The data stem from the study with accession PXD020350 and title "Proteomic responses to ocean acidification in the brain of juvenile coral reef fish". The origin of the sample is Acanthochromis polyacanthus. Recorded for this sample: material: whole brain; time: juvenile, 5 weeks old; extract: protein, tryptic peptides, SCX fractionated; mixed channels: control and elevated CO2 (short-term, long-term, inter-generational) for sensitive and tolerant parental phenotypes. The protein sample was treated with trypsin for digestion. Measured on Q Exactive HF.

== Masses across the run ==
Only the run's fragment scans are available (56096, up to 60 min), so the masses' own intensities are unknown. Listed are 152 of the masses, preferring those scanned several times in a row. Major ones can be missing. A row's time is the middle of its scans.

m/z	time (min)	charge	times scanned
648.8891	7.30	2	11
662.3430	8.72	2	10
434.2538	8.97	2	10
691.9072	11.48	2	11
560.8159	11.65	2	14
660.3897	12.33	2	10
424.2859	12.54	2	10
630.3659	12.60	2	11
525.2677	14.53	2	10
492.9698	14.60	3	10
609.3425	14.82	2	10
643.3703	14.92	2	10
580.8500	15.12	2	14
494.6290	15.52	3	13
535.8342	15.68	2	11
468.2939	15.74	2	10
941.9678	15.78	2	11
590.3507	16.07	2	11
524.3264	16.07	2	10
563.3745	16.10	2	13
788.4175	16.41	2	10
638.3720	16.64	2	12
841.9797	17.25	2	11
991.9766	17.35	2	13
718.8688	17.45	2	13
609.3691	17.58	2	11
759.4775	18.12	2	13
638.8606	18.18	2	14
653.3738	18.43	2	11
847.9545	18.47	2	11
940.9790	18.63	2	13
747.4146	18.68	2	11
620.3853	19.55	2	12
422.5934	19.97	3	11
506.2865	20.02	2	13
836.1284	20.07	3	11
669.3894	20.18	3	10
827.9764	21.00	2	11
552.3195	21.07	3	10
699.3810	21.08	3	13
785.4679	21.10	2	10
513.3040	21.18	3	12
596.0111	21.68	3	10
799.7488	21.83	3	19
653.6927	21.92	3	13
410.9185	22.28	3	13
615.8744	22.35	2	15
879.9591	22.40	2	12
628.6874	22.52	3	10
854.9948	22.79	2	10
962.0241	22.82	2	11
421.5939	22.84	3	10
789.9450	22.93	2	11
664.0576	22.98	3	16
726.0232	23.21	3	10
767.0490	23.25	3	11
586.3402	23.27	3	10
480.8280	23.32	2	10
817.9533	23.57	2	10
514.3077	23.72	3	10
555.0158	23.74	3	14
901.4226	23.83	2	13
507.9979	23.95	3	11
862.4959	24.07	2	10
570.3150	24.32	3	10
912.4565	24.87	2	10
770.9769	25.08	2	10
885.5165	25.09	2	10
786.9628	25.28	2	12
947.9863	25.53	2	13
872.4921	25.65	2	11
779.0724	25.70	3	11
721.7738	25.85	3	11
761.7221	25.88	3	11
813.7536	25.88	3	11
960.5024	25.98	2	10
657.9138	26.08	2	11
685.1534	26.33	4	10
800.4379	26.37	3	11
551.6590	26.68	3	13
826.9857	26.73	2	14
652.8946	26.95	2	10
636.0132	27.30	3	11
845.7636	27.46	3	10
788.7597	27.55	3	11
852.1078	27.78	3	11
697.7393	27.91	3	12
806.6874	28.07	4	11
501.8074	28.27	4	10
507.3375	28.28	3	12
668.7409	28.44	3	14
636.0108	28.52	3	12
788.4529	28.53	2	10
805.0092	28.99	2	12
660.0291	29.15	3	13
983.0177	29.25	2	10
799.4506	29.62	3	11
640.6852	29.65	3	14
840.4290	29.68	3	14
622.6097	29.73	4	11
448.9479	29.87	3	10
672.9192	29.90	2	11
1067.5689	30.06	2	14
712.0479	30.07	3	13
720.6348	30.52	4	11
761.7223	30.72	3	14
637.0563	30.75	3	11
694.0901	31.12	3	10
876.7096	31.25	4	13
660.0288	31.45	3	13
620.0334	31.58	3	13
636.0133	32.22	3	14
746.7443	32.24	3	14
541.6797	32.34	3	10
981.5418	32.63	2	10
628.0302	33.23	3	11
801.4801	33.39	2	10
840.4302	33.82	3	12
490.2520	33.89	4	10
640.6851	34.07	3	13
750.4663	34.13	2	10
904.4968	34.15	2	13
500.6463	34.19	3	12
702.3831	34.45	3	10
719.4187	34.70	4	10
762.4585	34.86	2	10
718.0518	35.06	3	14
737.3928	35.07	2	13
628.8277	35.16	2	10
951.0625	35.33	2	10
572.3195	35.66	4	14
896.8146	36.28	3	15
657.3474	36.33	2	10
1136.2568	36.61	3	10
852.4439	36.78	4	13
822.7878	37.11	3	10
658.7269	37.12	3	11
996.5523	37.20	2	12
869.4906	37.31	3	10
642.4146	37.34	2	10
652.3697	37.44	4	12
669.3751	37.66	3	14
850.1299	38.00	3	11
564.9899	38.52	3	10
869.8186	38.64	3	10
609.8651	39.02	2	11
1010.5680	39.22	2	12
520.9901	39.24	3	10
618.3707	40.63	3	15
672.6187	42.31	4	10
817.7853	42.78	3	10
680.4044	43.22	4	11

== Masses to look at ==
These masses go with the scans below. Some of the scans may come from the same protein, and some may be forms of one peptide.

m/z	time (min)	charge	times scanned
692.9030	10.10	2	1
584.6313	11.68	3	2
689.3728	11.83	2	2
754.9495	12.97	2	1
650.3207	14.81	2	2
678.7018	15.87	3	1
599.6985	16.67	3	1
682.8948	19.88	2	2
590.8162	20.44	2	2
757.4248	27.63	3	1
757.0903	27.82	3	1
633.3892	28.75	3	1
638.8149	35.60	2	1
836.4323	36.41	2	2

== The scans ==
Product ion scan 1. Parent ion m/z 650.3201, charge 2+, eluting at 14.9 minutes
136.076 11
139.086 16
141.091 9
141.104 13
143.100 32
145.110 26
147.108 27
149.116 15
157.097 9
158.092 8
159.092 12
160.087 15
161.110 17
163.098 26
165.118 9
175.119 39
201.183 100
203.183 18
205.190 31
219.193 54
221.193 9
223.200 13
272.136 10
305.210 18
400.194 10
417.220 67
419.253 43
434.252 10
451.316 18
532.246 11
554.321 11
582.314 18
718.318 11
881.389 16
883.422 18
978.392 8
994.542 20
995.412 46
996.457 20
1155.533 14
Match: (+304.21)-NYWDQNR - 99%
Source protein: Carboxypeptidase E (A0A3Q1F3A8)
Fragment matches: 136.08: imm. Y, 158.09: y1-NH3, 159.09: imm. W, 175.12: y1, 272.14: y2-NH3, 305.21: whole tag, 400.19: y3-NH3, 417.22: y3, 419.25: b1, 532.25: y4, 554.32: a2, 582.31: b2, 718.32: y5, 881.39: y6, 883.42: b4

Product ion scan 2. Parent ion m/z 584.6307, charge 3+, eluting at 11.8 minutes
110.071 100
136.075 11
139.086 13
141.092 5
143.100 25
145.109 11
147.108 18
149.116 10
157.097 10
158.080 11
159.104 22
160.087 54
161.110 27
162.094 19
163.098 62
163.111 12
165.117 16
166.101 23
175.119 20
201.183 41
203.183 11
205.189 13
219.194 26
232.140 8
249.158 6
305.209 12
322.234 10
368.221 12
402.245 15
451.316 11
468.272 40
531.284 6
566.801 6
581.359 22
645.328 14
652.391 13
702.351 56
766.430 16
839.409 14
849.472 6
Match: (+304.21)-YIANM(+15.99)HGNEAVGR - 99%
Source protein: Carboxypeptidase E (A0A3Q1F3A8)
Fragment matches: 110.07: imm. H, 136.08: imm. Y, 157.10: internal VG, 175.12: y1, 232.14: y2, 305.21: whole tag, 402.25: y4, 468.27: b1, 531.28: y5, 581.36: b2, 645.33: y6, 652.39: b3, 702.35: y7, 766.43: b4, 839.41: y8, 849.47: b5-CH4SO

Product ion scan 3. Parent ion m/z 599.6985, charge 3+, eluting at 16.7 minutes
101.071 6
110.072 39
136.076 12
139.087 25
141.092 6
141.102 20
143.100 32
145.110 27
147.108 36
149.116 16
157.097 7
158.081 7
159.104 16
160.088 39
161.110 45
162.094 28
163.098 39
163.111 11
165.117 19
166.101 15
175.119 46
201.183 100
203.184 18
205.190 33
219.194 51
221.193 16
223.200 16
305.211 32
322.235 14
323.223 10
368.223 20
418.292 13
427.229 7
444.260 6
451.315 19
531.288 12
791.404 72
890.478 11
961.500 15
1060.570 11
Match: (+304.21)-K(+304.21)VAVPYSPATR - 99%
Source protein: Carboxypeptidase E (A0A3Q1F3A8)
Fragment matches: 136.08: imm. Y, 175.12: y1, 305.21: whole tag, 427.23: y4-NH3, 444.26: y4, 531.29: y5, 791.40: y7, 890.48: y8, 961.50: y9, 1060.57: y10

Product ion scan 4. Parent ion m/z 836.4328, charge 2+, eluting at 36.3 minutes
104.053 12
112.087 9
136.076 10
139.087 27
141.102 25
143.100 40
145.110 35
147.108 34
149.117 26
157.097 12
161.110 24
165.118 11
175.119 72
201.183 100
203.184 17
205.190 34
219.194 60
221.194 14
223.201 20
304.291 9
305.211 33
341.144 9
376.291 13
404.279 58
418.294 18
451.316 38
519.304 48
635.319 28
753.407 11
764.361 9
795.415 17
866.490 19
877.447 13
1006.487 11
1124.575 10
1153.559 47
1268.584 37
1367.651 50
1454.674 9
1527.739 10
Match: (+304.21)-VDFELESLMER - 99%
Source protein: Carboxypeptidase E (A0A3Q1F3A8)
Fragment matches: 104.05: imm. M, 112.09: imm. R-NH3, 175.12: y1, 305.21: whole tag, 376.29: a1, 404.28: b1, 519.30: b2, 635.32: y5, 764.36: y6, 795.42: b4, 877.45: y7, 1006.49: y8, 1124.58: b7, 1153.56: y9, 1268.58: y10

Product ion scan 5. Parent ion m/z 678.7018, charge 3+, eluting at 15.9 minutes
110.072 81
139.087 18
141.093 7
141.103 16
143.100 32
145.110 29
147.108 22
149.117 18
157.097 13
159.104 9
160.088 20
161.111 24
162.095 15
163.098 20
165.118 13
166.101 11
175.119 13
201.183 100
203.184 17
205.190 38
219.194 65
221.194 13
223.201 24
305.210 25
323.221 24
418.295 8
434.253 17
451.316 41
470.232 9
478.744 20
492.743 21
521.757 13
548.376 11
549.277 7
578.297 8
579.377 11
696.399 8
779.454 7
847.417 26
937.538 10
Match: (+304.21)-EGGANNHLLQNMK(+304.21) - 99%
Source protein: Carboxypeptidase E (A0A3Q1F3A8)
Fragment matches: 110.07: imm. H, 305.21: whole tag, 434.25: b1, 451.32: y1, 492.74: b7++, 696.40: y3, 847.42: b6, 937.54: y5

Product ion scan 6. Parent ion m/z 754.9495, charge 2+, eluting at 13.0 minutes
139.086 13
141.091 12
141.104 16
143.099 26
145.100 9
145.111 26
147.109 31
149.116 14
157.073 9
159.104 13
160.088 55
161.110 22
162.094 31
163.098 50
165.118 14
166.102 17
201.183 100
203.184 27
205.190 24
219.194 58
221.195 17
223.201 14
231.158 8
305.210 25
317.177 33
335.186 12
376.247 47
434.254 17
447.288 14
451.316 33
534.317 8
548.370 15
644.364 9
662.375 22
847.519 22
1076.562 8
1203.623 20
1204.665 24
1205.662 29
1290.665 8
Match: (+304.21)-AASQPGEIK(+304.21) - 99%
Source protein: Carboxypeptidase E (A0A3Q1F3A8)
Fragment matches: 305.21: whole tag, 376.25: b1, 447.29: b2, 451.32: y1, 534.32: b3, 644.36: b4-H2O, 662.38: b4, 847.52: y5

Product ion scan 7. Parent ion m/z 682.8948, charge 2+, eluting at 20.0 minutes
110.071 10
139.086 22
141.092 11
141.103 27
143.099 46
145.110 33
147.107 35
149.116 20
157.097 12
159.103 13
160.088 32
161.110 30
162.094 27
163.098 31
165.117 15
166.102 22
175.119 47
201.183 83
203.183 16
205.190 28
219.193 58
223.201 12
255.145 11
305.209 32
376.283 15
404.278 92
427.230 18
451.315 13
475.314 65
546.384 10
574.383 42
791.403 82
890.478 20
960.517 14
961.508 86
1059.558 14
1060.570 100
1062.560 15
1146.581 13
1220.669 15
Compared with scan 3, this peptide measures about 432.30 Da lighter. Shared peaks include scan 3's y1, y7, y8 and y9.
Match: (+304.21)-VAVPYSPATR - 90%
Source protein: Carboxypeptidase E (A0A3Q1F3A8)
Fragment matches: 175.12: y1, 376.28: a1, 404.28: b1, 427.23: y4-NH3, 475.31: b2, 546.38: a3, 574.38: b3, 791.40: y7, 890.48: y8, 961.51: y9

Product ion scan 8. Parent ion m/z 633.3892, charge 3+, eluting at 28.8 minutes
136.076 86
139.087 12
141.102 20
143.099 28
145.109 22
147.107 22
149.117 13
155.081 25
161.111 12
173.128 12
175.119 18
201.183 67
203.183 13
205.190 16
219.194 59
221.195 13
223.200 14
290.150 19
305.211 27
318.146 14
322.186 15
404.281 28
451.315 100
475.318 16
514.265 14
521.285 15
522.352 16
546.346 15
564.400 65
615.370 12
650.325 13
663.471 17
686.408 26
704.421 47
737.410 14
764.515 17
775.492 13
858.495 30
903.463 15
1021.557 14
Match: (+304.21)-VAASAPGYLTVIK(+304.21) - 99%
Source protein: Carboxypeptidase E (A0A3Q1F3A8)
Fragment matches: 136.08: imm. Y, 155.08: internal PG, 305.21: whole tag, 318.15: internal PGY, 404.28: b1, 451.32: y1, 475.32: b2, 546.35: b3, 564.40: y2, 615.37: b4-H2O, 663.47: y3, 686.41: b5-H2O, 704.42: b5, 764.52: y4, 858.50: b7, 1021.56: b8

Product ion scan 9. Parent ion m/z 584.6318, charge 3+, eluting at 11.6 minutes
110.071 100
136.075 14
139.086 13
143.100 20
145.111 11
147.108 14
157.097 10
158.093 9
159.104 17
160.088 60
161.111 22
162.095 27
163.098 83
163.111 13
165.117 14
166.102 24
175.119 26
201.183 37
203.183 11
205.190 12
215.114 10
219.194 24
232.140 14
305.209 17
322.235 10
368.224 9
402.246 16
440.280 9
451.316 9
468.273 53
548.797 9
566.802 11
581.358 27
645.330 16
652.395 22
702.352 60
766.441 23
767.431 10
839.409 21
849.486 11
Same precursor as scan 2 and at about the same time. Shared peaks include that scan's b3, b4, y1, y2, y4, y6, y7 and y8.
Match: (+304.21)-YIANM(+15.99)HGNEAVGR - 99%
Source protein: Carboxypeptidase E (A0A3Q1F3A8)
Fragment matches: 110.07: imm. H, 136.08: imm. Y, 157.10: internal VG, 158.09: y1-NH3, 175.12: y1, 215.11: y2-NH3, 232.14: y2, 402.25: y4, 440.28: a1, 468.27: b1, 581.36: b2, 645.33: y6, 652.40: b3, 702.35: y7, 766.44: b4, 839.41: y8

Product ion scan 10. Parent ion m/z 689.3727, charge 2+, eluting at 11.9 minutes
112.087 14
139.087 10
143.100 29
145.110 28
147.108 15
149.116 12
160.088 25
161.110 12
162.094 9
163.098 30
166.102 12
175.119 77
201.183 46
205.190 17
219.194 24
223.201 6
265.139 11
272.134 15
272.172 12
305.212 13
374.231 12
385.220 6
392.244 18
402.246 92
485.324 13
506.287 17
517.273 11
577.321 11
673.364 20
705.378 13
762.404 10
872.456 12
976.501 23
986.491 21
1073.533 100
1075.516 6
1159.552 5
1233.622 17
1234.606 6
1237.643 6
Match: (+304.21)-SNAQGVDLNR - 99%
Source protein: Carboxypeptidase E (A0A3Q1F3A8)
Fragment matches: 112.09: imm. R-NH3, 175.12: y1, 272.13: y2-NH3, 305.21: whole tag, 385.22: y3-NH3, 392.24: b1, 402.25: y3, 506.29: b2, 517.27: y4, 577.32: b3, 673.36: y6, 705.38: b4, 762.40: b5, 872.46: y8, 976.50: b7, 986.49: y9

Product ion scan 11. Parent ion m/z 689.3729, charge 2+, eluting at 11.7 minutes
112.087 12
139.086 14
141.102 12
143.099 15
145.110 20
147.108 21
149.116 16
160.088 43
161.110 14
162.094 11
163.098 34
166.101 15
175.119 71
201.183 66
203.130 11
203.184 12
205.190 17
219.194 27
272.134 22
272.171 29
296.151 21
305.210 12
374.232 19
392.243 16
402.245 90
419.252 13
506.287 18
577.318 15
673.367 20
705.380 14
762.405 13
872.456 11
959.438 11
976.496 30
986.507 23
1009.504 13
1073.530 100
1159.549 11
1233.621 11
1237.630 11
The same precursor as scan 10 and at about the same time. Shared peaks include scan 10's b4, b5, b7, y1, y3, y6, y8 and y9.
Match: (+304.21)-SNAQGVDLNR - 99%
Source protein: Carboxypeptidase E (A0A3Q1F3A8)
Fragment matches: 112.09: imm. R-NH3, 175.12: y1, 272.13: y2-NH3, 305.21: whole tag, 392.24: b1, 402.25: y3, 506.29: b2, 577.32: b3, 673.37: y6, 705.38: b4, 762.41: b5, 872.46: y8, 976.50: b7, 986.51: y9

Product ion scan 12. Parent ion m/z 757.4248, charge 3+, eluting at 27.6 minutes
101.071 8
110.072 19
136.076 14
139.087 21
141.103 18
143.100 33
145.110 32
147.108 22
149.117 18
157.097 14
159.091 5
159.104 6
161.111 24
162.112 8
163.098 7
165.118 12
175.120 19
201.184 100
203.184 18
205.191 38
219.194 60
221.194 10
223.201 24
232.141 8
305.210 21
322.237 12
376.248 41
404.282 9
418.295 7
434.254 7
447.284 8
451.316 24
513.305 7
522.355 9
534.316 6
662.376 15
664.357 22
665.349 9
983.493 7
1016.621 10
Match: (+304.21)-AASQPGEIK(+304.21)DWFVGR isolated at M+1 - 99%
Source protein: Carboxypeptidase E (A0A3Q1F3A8)
Fragment matches: 101.07: imm. Q, 159.09: imm. W, 175.12: y1, 232.14: y2, 305.21: whole tag, 376.25: b1, 447.28: b2, 534.32: b3, 662.38: b4, 664.36: y5

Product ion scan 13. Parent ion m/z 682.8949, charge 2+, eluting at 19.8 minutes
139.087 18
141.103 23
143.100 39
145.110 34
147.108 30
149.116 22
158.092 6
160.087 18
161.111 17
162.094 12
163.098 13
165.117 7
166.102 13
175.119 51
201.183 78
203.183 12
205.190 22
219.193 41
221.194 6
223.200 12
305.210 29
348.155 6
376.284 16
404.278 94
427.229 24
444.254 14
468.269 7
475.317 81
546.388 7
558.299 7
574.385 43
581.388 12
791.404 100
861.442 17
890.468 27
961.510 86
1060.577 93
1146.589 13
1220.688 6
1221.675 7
The same precursor as scan 7 and at about the same time. Recurring here: scan 7's b1, b2, b3, y1, y7, y8 and y9.
Match: (+304.21)-VAVPYSPATR - 99%
Source protein: Carboxypeptidase E (A0A3Q1F3A8)
Fragment matches: 158.09: y1-NH3, 175.12: y1, 305.21: whole tag, 348.16: internal PYS, 376.28: a1, 404.28: b1, 427.23: y4-NH3, 444.25: y4, 475.32: b2, 546.39: a3, 574.39: b3, 791.40: y7, 890.47: y8, 961.51: y9

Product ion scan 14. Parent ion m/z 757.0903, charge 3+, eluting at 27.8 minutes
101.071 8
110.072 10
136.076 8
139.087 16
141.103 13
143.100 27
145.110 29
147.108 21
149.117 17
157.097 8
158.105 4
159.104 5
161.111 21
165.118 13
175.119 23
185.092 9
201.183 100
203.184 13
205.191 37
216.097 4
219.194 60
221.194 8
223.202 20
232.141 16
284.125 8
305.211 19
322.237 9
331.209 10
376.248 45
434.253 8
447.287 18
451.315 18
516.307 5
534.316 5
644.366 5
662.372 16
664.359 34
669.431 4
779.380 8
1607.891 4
Relative to scan 6, the neutral mass is about 760.36 Da heavier. Recurring here: scan 6's b1, b2, b3 and b4. Shifted by that mass: that scan's y5 to 1607.89 (y11 here).
Match: (+304.21)-AASQPGEIK(+304.21)DWFVGR - 99%
Source protein: Carboxypeptidase E (A0A3Q1F3A8)
Fragment matches: 101.07: imm. Q, 175.12: y1, 232.14: y2, 284.13: internal PGE, 305.21: whole tag, 331.21: y3, 376.25: b1, 447.29: b2, 516.31: b3-H2O, 534.32: b3, 644.37: b4-H2O, 662.37: b4, 664.36: y5, 779.38: y6, 1607.89: y11

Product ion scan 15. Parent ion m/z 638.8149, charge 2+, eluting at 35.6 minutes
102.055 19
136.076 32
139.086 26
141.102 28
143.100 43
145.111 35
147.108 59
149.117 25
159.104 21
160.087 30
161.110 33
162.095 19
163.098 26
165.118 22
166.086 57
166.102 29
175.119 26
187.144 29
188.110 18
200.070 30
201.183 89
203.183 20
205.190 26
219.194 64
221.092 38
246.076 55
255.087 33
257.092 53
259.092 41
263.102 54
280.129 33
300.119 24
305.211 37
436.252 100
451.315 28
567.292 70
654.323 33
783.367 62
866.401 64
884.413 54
Match: (+304.21)-MMSETLNF - 99%
Source protein: Carboxypeptidase E (A0A3Q1F3A8)
Fragment matches: 102.06: imm. E, 166.09: y1, 263.10: y2-NH3, 280.13: y2, 305.21: whole tag, 436.25: b1, 567.29: b2, 654.32: b3, 783.37: b4, 866.40: b5-H2O, 884.41: b5

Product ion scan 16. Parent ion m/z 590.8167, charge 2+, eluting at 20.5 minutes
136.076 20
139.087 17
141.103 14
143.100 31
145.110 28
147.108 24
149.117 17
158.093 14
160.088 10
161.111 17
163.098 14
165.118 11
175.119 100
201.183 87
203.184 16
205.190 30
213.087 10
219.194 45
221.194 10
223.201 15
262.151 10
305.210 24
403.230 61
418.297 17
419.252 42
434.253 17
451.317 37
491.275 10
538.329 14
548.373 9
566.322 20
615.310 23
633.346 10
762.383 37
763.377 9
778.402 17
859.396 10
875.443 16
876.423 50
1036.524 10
Match: (+304.21)-NFPDLDR - 98%
Source protein: Carboxypeptidase E (A0A3Q1F3A8)
Fragment matches: 158.09: y1-NH3, 175.12: y1, 305.21: whole tag, 403.23: y3, 419.25: b1, 538.33: a2, 566.32: b2, 615.31: y5, 762.38: y6, 778.40: b4

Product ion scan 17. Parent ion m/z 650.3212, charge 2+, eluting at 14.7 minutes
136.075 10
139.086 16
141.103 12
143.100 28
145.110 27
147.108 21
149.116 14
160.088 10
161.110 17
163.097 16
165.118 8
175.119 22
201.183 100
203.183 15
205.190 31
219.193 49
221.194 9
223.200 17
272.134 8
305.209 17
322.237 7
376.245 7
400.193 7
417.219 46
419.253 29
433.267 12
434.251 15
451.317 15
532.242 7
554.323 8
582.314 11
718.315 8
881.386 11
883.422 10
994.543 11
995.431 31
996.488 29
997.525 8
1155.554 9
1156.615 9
Same precursor as scan 1 and at about the same time. Shared peaks include that scan's b1, b2, b4, y1, y3, y4, y5 and y6.
Match: (+304.21)-NYWDQNR - 99%
Source protein: Carboxypeptidase E (A0A3Q1F3A8)
Fragment matches: 136.08: imm. Y, 175.12: y1, 272.13: y2-NH3, 305.21: whole tag, 400.19: y3-NH3, 417.22: y3, 419.25: b1, 532.24: y4, 554.32: a2, 582.31: b2, 718.32: y5, 881.39: y6, 883.42: b4

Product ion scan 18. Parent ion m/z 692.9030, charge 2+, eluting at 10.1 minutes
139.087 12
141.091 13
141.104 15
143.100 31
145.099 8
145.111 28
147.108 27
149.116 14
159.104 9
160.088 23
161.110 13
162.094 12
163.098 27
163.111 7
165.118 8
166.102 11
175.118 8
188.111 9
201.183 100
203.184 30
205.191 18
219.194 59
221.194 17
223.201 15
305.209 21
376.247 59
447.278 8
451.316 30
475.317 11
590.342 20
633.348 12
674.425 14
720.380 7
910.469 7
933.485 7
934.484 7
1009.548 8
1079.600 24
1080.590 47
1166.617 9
Match: (+304.21)-AVDENTK(+304.21) - 90%
Source protein: Carboxypeptidase E (A0A3Q1F3A8)
Fragment matches: 305.21: whole tag, 376.25: b1, 451.32: y1, 475.32: b2, 590.34: b3, 910.47: y5, 934.48: b6, 1009.55: y6

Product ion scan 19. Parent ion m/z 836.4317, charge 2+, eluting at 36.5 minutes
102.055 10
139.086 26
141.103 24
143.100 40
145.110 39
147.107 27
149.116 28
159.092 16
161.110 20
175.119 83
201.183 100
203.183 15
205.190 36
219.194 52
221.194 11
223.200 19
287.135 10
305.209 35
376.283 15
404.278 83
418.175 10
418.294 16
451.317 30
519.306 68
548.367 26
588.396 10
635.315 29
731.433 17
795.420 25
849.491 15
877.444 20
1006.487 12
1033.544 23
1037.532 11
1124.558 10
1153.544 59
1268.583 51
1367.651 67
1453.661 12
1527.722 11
Same precursor as scan 4 and at about the same time. Shared peaks include scan 4's b4, b7, y1, y5, y7, y8, y9 and y10.
Match: (+304.21)-VDFELESLMER - 99%
Source protein: Carboxypeptidase E (A0A3Q1F3A8)
Fragment matches: 102.06: imm. E, 175.12: y1, 287.14: y2-NH3, 305.21: whole tag, 376.28: a1, 404.28: b1, 418.18: y3-NH3, 519.31: b2, 635.32: y5, 795.42: b4, 877.44: y7, 1006.49: y8, 1037.53: b6, 1124.56: b7, 1153.54: y9, 1268.58: y10

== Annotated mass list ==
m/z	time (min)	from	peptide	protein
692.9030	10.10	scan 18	(+304.21)-AVDENTK(+304.21)	Carboxypeptidase E (A0A3Q1F3A8)
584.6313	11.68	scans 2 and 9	(+304.21)-YIANM(+15.99)HGNEAVGR	Carboxypeptidase E (A0A3Q1F3A8)
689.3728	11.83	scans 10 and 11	(+304.21)-SNAQGVDLNR	Carboxypeptidase E (A0A3Q1F3A8)
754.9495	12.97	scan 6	(+304.21)-AASQPGEIK(+304.21)	Carboxypeptidase E (A0A3Q1F3A8)
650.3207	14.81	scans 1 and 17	(+304.21)-NYWDQNR	Carboxypeptidase E (A0A3Q1F3A8)
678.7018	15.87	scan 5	(+304.21)-EGGANNHLLQNMK(+304.21)	Carboxypeptidase E (A0A3Q1F3A8)
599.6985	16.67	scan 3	(+304.21)-K(+304.21)VAVPYSPATR	Carboxypeptidase E (A0A3Q1F3A8)
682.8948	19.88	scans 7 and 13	(+304.21)-VAVPYSPATR	Carboxypeptidase E (A0A3Q1F3A8)
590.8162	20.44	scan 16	(+304.21)-NFPDLDR	Carboxypeptidase E (A0A3Q1F3A8)
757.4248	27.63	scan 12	(+304.21)-AASQPGEIK(+304.21)DWFVGR isolated at M+1	Carboxypeptidase E (A0A3Q1F3A8)
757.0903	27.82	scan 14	(+304.21)-AASQPGEIK(+304.21)DWFVGR	Carboxypeptidase E (A0A3Q1F3A8)
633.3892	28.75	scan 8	(+304.21)-VAASAPGYLTVIK(+304.21)	Carboxypeptidase E (A0A3Q1F3A8)
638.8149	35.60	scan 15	(+304.21)-MMSETLNF	Carboxypeptidase E (A0A3Q1F3A8)
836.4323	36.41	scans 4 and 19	(+304.21)-VDFELESLMER	Carboxypeptidase E (A0A3Q1F3A8)

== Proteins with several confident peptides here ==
- Scans 1, 2, 3, 4, 5, 6, 7, 8, 9, 10, 11, 12, 13, 14, 15, 16, 17, 18 and 19: 13 peptides of Carboxypeptidase E (A0A3Q1F3A8). These scans cover residues 87-99, 143-174, 182-194, 196-202, 334-340, 399-433 and 447-454 of its 454 residues.